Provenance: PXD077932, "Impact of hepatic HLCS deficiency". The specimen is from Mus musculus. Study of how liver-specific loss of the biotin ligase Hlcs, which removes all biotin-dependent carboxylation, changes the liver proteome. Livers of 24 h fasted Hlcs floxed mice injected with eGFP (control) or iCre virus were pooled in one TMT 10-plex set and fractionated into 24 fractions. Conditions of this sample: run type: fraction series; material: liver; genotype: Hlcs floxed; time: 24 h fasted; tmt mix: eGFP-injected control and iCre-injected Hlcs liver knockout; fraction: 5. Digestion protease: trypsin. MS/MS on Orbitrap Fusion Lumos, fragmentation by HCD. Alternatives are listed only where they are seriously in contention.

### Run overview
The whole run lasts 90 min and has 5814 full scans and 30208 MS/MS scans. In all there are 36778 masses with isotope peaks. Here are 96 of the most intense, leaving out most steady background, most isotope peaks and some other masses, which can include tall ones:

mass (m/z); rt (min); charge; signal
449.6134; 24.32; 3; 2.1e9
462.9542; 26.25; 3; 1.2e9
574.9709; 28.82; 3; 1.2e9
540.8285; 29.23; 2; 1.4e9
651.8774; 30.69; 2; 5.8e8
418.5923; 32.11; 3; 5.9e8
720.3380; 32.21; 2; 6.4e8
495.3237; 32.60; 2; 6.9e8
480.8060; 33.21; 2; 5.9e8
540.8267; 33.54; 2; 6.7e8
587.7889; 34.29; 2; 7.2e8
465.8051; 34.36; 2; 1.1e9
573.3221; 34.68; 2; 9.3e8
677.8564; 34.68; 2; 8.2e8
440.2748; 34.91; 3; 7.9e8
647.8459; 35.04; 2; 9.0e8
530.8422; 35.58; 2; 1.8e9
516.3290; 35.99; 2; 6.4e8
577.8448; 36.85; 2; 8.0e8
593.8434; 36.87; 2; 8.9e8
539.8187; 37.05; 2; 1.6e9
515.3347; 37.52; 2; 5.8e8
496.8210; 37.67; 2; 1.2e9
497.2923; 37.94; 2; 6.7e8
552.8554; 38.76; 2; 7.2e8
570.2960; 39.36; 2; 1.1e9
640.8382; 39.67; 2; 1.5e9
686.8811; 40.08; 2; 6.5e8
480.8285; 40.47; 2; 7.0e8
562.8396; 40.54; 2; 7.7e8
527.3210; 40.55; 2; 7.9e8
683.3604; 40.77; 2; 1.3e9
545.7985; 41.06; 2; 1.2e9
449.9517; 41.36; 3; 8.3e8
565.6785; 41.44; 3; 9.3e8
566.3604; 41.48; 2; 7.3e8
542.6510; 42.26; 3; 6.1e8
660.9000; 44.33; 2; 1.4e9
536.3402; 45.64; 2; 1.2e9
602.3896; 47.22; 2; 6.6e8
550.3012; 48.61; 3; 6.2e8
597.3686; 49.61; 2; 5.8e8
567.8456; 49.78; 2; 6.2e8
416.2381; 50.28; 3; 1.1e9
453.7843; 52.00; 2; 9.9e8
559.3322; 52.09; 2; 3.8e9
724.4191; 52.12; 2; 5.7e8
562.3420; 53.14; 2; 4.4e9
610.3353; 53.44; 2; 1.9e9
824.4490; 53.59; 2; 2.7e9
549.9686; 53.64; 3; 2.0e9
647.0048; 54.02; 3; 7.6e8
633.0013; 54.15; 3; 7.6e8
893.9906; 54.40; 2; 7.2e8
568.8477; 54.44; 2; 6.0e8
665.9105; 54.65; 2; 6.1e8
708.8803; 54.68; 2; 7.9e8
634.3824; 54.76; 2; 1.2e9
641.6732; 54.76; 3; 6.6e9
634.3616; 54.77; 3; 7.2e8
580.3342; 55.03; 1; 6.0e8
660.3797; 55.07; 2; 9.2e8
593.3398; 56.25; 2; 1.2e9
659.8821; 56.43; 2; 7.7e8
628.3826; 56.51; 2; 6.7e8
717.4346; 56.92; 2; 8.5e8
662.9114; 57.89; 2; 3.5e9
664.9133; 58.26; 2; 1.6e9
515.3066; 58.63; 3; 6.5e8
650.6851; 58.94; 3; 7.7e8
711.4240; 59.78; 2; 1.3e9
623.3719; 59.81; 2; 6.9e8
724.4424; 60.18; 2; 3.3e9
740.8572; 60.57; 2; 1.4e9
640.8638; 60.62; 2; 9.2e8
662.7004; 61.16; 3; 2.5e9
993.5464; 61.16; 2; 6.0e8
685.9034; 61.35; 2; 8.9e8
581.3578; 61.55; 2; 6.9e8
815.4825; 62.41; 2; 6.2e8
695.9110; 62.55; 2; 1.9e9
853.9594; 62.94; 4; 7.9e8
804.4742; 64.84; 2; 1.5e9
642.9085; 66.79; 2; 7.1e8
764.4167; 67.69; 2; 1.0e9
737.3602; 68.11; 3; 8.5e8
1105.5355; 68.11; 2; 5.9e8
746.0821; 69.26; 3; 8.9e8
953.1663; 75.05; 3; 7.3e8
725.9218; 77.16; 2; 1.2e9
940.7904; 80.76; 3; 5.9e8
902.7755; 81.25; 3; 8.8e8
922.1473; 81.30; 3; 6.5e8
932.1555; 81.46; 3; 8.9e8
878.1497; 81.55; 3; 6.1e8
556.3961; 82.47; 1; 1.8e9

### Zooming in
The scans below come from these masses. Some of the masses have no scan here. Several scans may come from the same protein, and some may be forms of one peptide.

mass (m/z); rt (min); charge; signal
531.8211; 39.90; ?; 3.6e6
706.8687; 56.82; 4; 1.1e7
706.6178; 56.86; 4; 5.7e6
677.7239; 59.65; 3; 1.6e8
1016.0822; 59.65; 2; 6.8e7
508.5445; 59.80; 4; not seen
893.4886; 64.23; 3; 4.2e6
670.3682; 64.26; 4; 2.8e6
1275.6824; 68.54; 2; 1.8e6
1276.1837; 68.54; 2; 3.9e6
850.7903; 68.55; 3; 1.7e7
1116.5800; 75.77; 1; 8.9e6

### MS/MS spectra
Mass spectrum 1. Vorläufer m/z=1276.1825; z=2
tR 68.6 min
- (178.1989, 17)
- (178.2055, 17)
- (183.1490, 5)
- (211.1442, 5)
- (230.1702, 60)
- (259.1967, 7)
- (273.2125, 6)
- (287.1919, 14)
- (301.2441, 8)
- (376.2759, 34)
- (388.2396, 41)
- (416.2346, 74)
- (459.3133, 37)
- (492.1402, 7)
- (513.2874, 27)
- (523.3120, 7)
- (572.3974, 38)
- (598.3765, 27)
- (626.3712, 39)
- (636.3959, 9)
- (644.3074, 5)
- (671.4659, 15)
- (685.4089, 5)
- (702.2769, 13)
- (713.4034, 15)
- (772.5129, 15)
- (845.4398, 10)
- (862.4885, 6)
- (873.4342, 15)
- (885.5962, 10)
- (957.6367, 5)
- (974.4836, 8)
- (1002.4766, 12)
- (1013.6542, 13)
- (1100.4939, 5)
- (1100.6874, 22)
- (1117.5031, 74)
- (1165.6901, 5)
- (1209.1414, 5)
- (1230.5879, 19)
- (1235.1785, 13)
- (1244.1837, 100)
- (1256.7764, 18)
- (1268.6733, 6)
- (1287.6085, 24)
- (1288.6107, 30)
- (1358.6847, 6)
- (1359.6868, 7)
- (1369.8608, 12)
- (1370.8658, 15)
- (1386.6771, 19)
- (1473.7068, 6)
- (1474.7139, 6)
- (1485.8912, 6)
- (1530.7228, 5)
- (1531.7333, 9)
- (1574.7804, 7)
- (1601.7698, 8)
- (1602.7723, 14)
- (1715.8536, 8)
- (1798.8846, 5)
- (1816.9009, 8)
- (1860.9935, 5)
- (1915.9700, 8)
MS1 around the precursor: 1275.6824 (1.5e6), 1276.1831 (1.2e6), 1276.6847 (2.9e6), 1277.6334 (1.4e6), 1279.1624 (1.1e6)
Rank 1: [+229.1629]-GEPISC[+57.0215]EDLGVSGALTVLM[+15.9949]K[+229.1629] at M+1 (0.99)
Protein: C-1-tetrahydrofolate synthase, cytoplasmic (Mthfd1, Q922D8)
What each peak is: 183.1490 (internal PI-CO) | 211.1442 (internal PI) | 230.1702 (tag ion) | 259.1967 (a1+) | 287.1919 (b1+) | 376.2759 (y1+) | 388.2396 (a2+) | 416.2346 (b2+) | 459.3133 (y2-CH4SO+) | 492.1402 (internal SC[+57.0215]ED) | 513.2874 (b3+) | 523.3120 (y2+) | 572.3974 (y3-CH4SO+) | 598.3765 (a4+) | 626.3712 (b4+) | 636.3959 (y3+) | 671.4659 (y4-CH4SO+) | 685.4089 (a5+) | 702.2769 (internal PISC[+57.0215]ED) | 713.4034 (b5+) | 772.5129 (y5-CH4SO+) | 845.4398 (a6+) | 873.4342 (b6+) | 885.5962 (y6-CH4SO+) | 974.4836 (a7+) | 1002.4766 (b7+) | 1013.6542 (y8-CH4SO+) | 1100.6874 (y9-CH4SO+) | 1117.5031 (b8+) | 1230.5879 (b9+) | 1256.7764 (y11-CH4SO+) | 1287.6085 (b10+) | 1288.6107 (b10+ isotope) | 1358.6847 (a11+) | 1359.6868 (a11+ isotope) | 1369.8608 (y12-CH4SO+) | 1370.8658 (y12-CH4SO+ isotope) | 1386.6771 (b11+) | 1473.7068 (b12+) | 1474.7139 (b12+ isotope) | 1530.7228 (b13+) | 1531.7333 (b13+ isotope) | 1601.7698 (b14+) | 1602.7723 (b14+ isotope) | 1860.9935 (y16-CH4SO+)

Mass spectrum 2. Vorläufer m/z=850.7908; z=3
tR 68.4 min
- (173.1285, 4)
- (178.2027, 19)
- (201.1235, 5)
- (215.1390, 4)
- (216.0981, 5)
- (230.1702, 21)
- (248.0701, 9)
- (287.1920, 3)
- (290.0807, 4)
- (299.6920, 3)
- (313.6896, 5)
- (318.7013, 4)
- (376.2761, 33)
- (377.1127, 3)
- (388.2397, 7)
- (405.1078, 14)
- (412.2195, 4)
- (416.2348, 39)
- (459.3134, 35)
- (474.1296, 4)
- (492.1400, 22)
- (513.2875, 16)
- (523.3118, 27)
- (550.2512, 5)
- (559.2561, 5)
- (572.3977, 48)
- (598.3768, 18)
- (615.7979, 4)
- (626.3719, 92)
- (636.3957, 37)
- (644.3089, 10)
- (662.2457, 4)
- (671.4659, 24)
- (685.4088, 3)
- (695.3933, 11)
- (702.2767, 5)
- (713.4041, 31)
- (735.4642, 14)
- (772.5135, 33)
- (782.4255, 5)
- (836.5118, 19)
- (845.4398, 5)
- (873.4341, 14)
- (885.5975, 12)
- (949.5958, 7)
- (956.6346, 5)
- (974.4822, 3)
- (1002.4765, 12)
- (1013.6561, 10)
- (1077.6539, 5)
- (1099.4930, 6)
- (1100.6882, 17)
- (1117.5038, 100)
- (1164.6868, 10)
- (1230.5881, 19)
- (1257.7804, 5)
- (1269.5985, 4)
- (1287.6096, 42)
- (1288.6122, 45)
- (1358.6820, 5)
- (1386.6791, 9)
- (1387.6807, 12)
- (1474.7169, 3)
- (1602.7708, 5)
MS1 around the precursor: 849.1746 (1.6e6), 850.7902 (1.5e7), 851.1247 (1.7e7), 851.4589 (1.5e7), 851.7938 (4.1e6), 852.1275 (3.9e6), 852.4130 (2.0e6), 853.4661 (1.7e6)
Rank 1: [+229.1629]-GEPISC[+57.0215]EDLGVSGALTVLM[+15.9949]K[+229.1629] (0.99)
Protein: C-1-tetrahydrofolate synthase, cytoplasmic (Mthfd1, Q922D8)
What each peak is: 173.1285 (internal IS-CO) | 201.1235 (internal IS) | 215.1390 (internal LT) | 216.0981 (internal SGA) | 230.1702 (tag ion) | 248.0701 (internal SC[+57.0215]) | 287.1920 (b1+) | 290.0807 (internal C[+57.0215]E) | 318.7013 (y3++) | 376.2761 (y1+) | 377.1127 (internal SC[+57.0215]E) | 388.2397 (a2+) | 405.1078 (internal C[+57.0215]ED) | 416.2348 (b2+) | 459.3134 (y2-CH4SO+) | 492.1400 (internal SC[+57.0215]ED) | 513.2875 (b3+) | 523.3118 (y2+) | 572.3977 (y3-CH4SO+) | 598.3768 (a4+) | 626.3719 (b4+) | 636.3957 (y3+) | 671.4659 (y4-CH4SO+) | 685.4088 (a5+) | 695.3933 (b5-H2O+) | 702.2767 (internal PISC[+57.0215]ED) | 713.4041 (b5+) | 735.4642 (y4+) | 772.5135 (y5-CH4SO+) | 836.5118 (y5+) | 845.4398 (a6+) | 873.4341 (b6+) | 885.5975 (y6-CH4SO+) | 949.5958 (y6+) | 956.6346 (y7-CH4SO+) | 974.4822 (a7+) | 1002.4765 (b7+) | 1013.6561 (y8-CH4SO+) | 1077.6539 (y8+) | 1099.4930 (b8-H2O+) | 1100.6882 (y9-CH4SO+) | 1117.5038 (b8+) | 1164.6868 (y9+) | 1230.5881 (b9+) | 1269.5985 (b10-H2O+) | 1287.6096 (b10+) | 1288.6122 (b10+ isotope) | 1358.6820 (a11+) | 1386.6791 (b11+) | 1387.6807 (b11+ isotope)

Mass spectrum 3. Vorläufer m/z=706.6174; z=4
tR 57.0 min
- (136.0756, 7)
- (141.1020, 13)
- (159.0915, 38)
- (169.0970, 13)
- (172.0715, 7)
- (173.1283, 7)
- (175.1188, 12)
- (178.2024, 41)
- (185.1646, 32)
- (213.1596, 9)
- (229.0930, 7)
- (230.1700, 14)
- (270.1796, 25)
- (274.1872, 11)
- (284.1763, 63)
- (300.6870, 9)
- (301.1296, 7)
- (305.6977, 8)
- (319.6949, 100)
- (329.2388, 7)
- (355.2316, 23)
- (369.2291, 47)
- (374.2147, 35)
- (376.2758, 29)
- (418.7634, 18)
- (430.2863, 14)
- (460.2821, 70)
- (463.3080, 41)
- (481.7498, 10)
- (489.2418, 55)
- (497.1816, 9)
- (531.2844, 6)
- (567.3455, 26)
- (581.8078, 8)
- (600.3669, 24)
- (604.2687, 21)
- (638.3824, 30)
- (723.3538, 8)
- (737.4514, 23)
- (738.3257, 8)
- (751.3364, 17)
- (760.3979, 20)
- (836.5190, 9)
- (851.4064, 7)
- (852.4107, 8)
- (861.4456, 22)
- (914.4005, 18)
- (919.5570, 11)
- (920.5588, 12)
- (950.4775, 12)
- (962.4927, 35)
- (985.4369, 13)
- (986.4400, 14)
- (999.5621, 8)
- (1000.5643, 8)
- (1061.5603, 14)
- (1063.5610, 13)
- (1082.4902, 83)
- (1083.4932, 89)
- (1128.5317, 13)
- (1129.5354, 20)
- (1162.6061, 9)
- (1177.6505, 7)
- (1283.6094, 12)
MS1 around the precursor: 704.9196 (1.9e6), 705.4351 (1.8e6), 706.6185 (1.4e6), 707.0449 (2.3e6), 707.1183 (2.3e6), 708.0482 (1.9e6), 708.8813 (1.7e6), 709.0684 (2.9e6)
Rank 1: IVGAPM[+15.9949]HDLLLWNNATVTTC[+57.0215]HSK[+229.1629] (0.95)
Protein: C-1-tetrahydrofolate synthase, cytoplasmic (Mthfd1, Q922D8)
What each peak is: 159.0915 (immonium W) | 185.1646 (a2+) | 213.1596 (b2+) | 230.1700 (tag ion) | 270.1796 (b3+) | 300.6870 (y3++) | 376.2758 (y1+) | 463.3080 (y2+) | 481.7498 (y6++) | 497.1816 (internal PM[+15.9949]HD) | 531.2844 (y7++) | 581.8078 (y8++) | 600.3669 (y3+) | 723.3538 (internal PM[+15.9949]HDLL) | 760.3979 (y4+) | 861.4456 (y5+) | 950.4775 (b9+) | 962.4927 (y6+) | 999.5621 (b10-CH4SO+) | 1000.5643 (b10-CH4SO+ isotope) | 1061.5603 (y7+) | 1063.5610 (b10+) | 1162.6061 (y8+)

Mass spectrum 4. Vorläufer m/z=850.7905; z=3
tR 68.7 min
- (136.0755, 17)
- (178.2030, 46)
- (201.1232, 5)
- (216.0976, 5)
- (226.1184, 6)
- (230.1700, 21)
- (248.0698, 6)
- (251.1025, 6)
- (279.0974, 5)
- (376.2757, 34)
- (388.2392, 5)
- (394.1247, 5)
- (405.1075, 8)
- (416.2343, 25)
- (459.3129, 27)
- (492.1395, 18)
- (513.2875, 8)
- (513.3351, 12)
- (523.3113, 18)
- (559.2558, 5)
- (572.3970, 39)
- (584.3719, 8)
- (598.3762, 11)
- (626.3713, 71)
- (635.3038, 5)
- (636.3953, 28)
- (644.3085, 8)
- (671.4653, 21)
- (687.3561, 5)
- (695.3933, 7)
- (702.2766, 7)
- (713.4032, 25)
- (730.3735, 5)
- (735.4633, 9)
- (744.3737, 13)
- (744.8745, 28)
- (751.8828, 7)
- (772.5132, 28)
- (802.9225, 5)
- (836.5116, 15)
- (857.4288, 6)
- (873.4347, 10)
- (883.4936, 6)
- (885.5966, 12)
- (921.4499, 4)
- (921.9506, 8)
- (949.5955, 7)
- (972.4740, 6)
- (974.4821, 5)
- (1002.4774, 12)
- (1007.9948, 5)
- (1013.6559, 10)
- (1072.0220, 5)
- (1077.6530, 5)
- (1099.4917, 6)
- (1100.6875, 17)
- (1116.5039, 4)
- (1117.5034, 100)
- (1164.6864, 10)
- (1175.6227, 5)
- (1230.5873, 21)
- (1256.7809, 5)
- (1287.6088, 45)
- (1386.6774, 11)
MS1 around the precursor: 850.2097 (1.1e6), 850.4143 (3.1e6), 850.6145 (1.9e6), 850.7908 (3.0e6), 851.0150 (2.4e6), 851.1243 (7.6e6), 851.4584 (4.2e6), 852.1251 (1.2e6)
The same precursor as scan 2 and at about the same time. The peaks in common include scan 2's y1+, y2+, y3+, y4+, y5+, y6+, y8+ and y9+.
Rank 1: [+229.1629]-GEPISC[+57.0215]EDLGVSGALTVLM[+15.9949]K[+229.1629] (0.99)
Protein: C-1-tetrahydrofolate synthase, cytoplasmic (Mthfd1, Q922D8)
What each peak is: 201.1232 (internal IS) | 216.0976 (internal SGA) | 230.1700 (tag ion) | 248.0698 (internal SC[+57.0215]) | 376.2757 (y1+) | 388.2392 (a2+) | 405.1075 (internal C[+57.0215]ED) | 416.2343 (b2+) | 459.3129 (y2-CH4SO+) | 492.1395 (internal SC[+57.0215]ED) | 513.2875 (b3+) | 523.3113 (y2+) | 572.3970 (y3-CH4SO+) | 598.3762 (a4+) | 626.3713 (b4+) | 636.3953 (y3+) | 671.4653 (y4-CH4SO+) | 695.3933 (b5-H2O+) | 702.2766 (internal PISC[+57.0215]ED) | 713.4032 (b5+) | 735.4633 (y4+) | 772.5132 (y5-CH4SO+) | 836.5116 (y5+) | 873.4347 (b6+) | 885.5966 (y6-CH4SO+) | 949.5955 (y6+) | 974.4821 (a7+) | 1002.4774 (b7+) | 1013.6559 (y8-CH4SO+) | 1077.6530 (y8+) | 1099.4917 (b8-H2O+) | 1100.6875 (y9-CH4SO+) | 1117.5034 (b8+) | 1164.6864 (y9+) | 1230.5873 (b9+) | 1256.7809 (y11-CH4SO+) | 1287.6088 (b10+) | 1386.6774 (b11+)

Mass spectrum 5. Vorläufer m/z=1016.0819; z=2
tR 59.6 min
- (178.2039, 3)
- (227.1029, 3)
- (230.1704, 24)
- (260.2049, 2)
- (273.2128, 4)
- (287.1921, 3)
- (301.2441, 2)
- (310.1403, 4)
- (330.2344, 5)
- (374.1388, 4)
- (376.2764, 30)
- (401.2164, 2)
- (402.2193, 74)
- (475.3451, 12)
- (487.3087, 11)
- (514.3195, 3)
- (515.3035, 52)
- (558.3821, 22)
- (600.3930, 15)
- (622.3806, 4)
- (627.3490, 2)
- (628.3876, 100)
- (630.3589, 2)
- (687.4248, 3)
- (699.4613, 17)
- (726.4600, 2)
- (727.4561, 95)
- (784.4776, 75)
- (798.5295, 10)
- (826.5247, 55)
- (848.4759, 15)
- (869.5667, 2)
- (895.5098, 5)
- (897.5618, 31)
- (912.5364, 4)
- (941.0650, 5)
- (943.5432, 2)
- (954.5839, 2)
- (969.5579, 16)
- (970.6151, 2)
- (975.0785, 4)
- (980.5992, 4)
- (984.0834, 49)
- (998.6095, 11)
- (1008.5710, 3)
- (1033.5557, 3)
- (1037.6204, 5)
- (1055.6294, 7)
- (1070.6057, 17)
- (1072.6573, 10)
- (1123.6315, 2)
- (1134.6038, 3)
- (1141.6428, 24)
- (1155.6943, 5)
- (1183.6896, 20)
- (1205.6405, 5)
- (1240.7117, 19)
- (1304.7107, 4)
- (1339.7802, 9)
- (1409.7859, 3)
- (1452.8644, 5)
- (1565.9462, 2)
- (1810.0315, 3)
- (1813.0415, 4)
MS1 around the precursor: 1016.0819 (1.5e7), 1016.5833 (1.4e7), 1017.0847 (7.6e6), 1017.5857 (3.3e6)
Rank 1: [+229.1629]-GDILVVATGQPEM[+15.9949]VK[+229.1629] (0.99)
Protein: C-1-tetrahydrofolate synthase, cytoplasmic (Mthfd1, Q922D8)
What each peak is: 227.1029 (internal PE) | 230.1704 (tag ion) | 287.1921 (b1+) | 374.1388 (internal PEM[+15.9949]) | 376.2764 (y1+) | 402.2193 (b2+) | 475.3451 (y2+) | 487.3087 (a3+) | 515.3035 (b3+) | 558.3821 (y3-CH4SO+) | 600.3930 (a4+) | 622.3806 (y3+) | 628.3876 (b4+) | 687.4248 (y4-CH4SO+) | 699.4613 (a5+) | 727.4561 (b5+) | 784.4776 (y5-CH4SO+) | 798.5295 (a6+) | 826.5247 (b6+) | 848.4759 (y5+) | 869.5667 (a7+) | 897.5618 (b7+) | 912.5364 (y6-CH4SO+) | 969.5579 (y7-CH4SO+) | 970.6151 (a8+) | 980.5992 (b8-H2O+) | 984.0834 (prec-CH4SO++) | 998.6095 (b8+) | 1033.5557 (y7+) | 1037.6204 (b9-H2O+) | 1055.6294 (b9+) | 1070.6057 (y8-CH4SO+) | 1134.6038 (y8+) | 1141.6428 (y9-CH4SO+) | 1155.6943 (a10+) | 1183.6896 (b10+) | 1205.6405 (y9+) | 1240.7117 (y10-CH4SO+) | 1304.7107 (y10+) | 1339.7802 (y11-CH4SO+) | 1409.7859 (b12+) | 1452.8644 (y12-CH4SO+) | 1565.9462 (y13-CH4SO+)

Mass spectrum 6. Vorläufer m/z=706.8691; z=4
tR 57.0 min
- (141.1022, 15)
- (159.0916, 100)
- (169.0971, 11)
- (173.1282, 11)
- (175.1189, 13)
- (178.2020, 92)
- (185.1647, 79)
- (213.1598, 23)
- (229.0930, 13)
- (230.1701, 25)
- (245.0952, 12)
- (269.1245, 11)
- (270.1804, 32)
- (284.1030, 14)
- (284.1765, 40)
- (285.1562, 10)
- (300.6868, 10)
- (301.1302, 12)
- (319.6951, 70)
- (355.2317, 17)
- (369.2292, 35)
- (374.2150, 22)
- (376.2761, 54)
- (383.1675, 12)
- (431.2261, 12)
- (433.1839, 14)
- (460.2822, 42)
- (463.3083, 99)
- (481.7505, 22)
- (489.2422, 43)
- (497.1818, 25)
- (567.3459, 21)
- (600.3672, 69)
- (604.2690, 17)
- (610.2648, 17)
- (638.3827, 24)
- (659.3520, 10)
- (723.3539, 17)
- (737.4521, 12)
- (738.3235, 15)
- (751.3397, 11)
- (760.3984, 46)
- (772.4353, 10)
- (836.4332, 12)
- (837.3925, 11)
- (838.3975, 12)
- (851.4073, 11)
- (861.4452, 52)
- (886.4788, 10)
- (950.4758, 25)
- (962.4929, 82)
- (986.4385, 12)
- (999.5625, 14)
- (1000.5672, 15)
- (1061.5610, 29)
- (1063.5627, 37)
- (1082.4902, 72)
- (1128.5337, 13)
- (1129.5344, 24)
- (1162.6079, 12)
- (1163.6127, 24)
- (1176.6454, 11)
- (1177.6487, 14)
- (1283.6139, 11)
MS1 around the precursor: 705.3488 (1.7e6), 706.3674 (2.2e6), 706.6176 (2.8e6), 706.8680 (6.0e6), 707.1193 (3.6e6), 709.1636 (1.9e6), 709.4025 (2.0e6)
Compared with scan 3, this peptide measures about 1.01 Da heavier. Shared peaks include that scan's y3+, y3++, y4+, y5+, y6+, y6++, y7+ and y8+.
Rank 1: [+229.1629]-GAPMHDLLLWNNATVTTC[+57.0215]HSK[+229.1629] (0.99)
Protein: C-1-tetrahydrofolate synthase, cytoplasmic (Mthfd1, Q922D8)
What each peak is: 159.0916 (immonium W) | 230.1701 (tag ion) | 300.6868 (y3++) | 376.2761 (y1+) | 431.2261 (y5++) | 463.3083 (y2+) | 481.7505 (y6++) | 600.3672 (y3+) | 760.3984 (y4+) | 861.4452 (y5+) | 962.4929 (y6+) | 1061.5610 (y7+) | 1162.6079 (y8+)

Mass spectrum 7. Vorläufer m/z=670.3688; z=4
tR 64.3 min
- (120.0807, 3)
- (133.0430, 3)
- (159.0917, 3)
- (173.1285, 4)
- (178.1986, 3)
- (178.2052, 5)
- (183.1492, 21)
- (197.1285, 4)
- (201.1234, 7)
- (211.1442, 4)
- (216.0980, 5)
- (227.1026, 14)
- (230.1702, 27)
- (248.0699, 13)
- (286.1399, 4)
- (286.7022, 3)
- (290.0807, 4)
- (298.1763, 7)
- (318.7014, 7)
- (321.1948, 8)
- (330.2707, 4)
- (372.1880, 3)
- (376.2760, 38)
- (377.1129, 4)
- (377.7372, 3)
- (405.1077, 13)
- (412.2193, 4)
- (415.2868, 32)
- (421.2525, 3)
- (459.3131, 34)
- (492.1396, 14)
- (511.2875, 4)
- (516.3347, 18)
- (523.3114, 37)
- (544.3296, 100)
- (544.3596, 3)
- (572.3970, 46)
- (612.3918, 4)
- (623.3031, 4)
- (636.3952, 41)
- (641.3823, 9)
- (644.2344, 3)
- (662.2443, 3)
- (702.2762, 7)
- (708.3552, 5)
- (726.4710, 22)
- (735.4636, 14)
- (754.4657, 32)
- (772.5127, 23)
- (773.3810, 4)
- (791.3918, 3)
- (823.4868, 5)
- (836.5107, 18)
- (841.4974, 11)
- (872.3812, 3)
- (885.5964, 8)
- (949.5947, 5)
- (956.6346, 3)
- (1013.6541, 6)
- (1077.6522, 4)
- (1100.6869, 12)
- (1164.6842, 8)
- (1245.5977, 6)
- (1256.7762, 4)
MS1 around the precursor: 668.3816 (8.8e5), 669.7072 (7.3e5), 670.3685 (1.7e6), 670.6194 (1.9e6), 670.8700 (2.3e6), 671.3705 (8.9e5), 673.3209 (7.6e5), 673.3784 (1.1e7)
Against scan 2, this peptide measures about 128.10 Da heavier. Recurring here: scan 2's y2+, y3+, y3++, y4+, y5+, y6+, y8+ and y9+. Shifted by that mass: scan 2's b1+ to 415.2868 (b2+ here), b2+ to 544.3296 (b3+ here), b3+ to 641.3823 (b4+ here), b4+ to 754.4657 (b5+ here), b5+ to 841.4974 (b6+ here).
Rank 1: K[+229.1629]GEPISC[+57.0215]EDLGVSGALTVLM[+15.9949]K[+229.1629] (0.98)
Protein: C-1-tetrahydrofolate synthase, cytoplasmic (Mthfd1, Q922D8)
What each peak is: 133.0430 (immonium C(cam)) | 173.1285 (internal IS-CO) | 183.1492 (internal PI-CO) | 201.1234 (internal IS) | 211.1442 (internal PI) | 216.0980 (internal SGA) | 227.1026 (internal EP) | 230.1702 (tag ion) | 248.0699 (internal SC[+57.0215]) | 286.1399 (internal DLG) | 286.7022 (y3-CH4SO++) | 290.0807 (internal C[+57.0215]E) | 298.1763 (internal PIS) | 318.7014 (y3++) | 321.1948 (b4++) | 330.2707 (a1+) | 376.2760 (y1+) | 377.1129 (internal SC[+57.0215]E) | 377.7372 (b5++) | 405.1077 (internal C[+57.0215]ED) | 415.2868 (b2+) | 421.2525 (b6++) | 459.3131 (y2-CH4SO+) | 492.1396 (internal SC[+57.0215]ED) | 516.3347 (a3+) | 523.3114 (y2+) | 544.3296 (b3+) | 572.3970 (y3-CH4SO+) | 623.3031 (b9++) | 636.3952 (y3+) | 641.3823 (b4+) | 702.2762 (internal PISC[+57.0215]ED) | 708.3552 (b11++) | 726.4710 (a5+) | 735.4636 (y4+) | 754.4657 (b5+) | 772.5127 (y5-CH4SO+) | 823.4868 (b6-H2O+) | 836.5107 (y5+) | 841.4974 (b6+) | 885.5964 (y6-CH4SO+) | 949.5947 (y6+) | 956.6346 (y7-CH4SO+) | 1013.6541 (y8-CH4SO+) | 1077.6522 (y8+) | 1100.6869 (y9-CH4SO+) | 1164.6842 (y9+) | 1245.5977 (b9+) | 1256.7762 (y11-CH4SO+)

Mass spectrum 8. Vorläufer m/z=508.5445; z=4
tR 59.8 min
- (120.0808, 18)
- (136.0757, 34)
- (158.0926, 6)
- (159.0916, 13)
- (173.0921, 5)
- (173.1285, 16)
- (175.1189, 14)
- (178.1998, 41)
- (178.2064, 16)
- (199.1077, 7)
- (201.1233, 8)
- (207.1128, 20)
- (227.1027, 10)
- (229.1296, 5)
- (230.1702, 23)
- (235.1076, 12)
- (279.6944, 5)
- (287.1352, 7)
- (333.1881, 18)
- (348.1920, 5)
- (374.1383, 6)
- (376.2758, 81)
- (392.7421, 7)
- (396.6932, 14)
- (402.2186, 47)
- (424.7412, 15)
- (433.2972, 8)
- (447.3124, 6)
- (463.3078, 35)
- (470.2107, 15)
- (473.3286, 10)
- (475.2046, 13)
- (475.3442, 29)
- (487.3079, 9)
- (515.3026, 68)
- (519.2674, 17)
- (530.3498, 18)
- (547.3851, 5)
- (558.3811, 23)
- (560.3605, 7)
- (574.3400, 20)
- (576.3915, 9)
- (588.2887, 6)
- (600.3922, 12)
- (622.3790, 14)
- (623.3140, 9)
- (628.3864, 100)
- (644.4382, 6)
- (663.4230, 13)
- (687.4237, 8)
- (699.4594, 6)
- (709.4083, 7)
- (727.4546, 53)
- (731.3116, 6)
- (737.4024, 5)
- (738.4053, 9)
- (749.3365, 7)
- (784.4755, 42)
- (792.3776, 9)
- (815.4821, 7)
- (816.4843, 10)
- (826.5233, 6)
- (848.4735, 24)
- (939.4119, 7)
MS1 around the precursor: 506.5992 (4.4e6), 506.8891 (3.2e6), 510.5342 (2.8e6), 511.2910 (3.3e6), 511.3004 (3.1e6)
The same neutral mass as scan 5, at another charge and at about the same time. Shared peaks include that scan's b3+, b4+, b5+, b6+, y1+, y2+, y3+ and y5+.
Rank 1: [+229.1629]-GDILVVATGQPEM[+15.9949]VK[+229.1629] (0.99)
Protein: C-1-tetrahydrofolate synthase, cytoplasmic (Mthfd1, Q922D8)
What each peak is: 173.0921 (internal AT) | 199.1077 (internal PE-CO) | 227.1027 (internal PE) | 230.1702 (tag ion) | 287.1352 (internal TGQ) | 374.1383 (internal PEM[+15.9949]) | 376.2758 (y1+) | 392.7421 (y5-CH4SO++) | 402.2186 (b2+) | 424.7412 (y5++) | 475.3442 (y2+) | 487.3079 (a3+) | 515.3026 (b3+) | 558.3811 (y3-CH4SO+) | 600.3922 (a4+) | 622.3790 (y3+) | 628.3864 (b4+) | 687.4237 (y4-CH4SO+) | 699.4594 (a5+) | 727.4546 (b5+) | 784.4755 (y5-CH4SO+) | 815.4821 (y13++) | 826.5233 (b6+) | 848.4735 (y5+)

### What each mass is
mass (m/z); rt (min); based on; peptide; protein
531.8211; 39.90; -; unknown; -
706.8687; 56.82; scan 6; [+229.1629]-GAPMHDLLLWNNATVTTC[+57.0215]HSK[+229.1629]; Mthfd1
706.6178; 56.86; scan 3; IVGAPM[+15.9949]HDLLLWNNATVTTC[+57.0215]HSK[+229.1629]; Mthfd1
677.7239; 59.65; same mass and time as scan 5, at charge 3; [+229.1629]-GDILVVATGQPEM[+15.9949]VK[+229.1629]; Mthfd1
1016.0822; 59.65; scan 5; [+229.1629]-GDILVVATGQPEM[+15.9949]VK[+229.1629]; Mthfd1
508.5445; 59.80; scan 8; [+229.1629]-GDILVVATGQPEM[+15.9949]VK[+229.1629]; Mthfd1
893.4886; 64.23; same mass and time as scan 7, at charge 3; K[+229.1629]GEPISC[+57.0215]EDLGVSGALTVLM[+15.9949]K[+229.1629]; Mthfd1
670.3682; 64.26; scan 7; K[+229.1629]GEPISC[+57.0215]EDLGVSGALTVLM[+15.9949]K[+229.1629]; Mthfd1
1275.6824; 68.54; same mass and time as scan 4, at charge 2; [+229.1629]-GEPISC[+57.0215]EDLGVSGALTVLM[+15.9949]K[+229.1629]; Mthfd1
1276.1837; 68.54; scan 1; [+229.1629]-GEPISC[+57.0215]EDLGVSGALTVLM[+15.9949]K[+229.1629] at M+1; Mthfd1
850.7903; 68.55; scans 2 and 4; [+229.1629]-GEPISC[+57.0215]EDLGVSGALTVLM[+15.9949]K[+229.1629]; Mthfd1
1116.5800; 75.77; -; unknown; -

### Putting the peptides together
- Scans 1, 2, 3, 4, 5, 6, 7 and 8: 5 peptides of C-1-tetrahydrofolate synthase, cytoplasmic (Mthfd1, Q922D8). These scans cover residues 176-198, 209-223 and 596-616 of its 935 residues.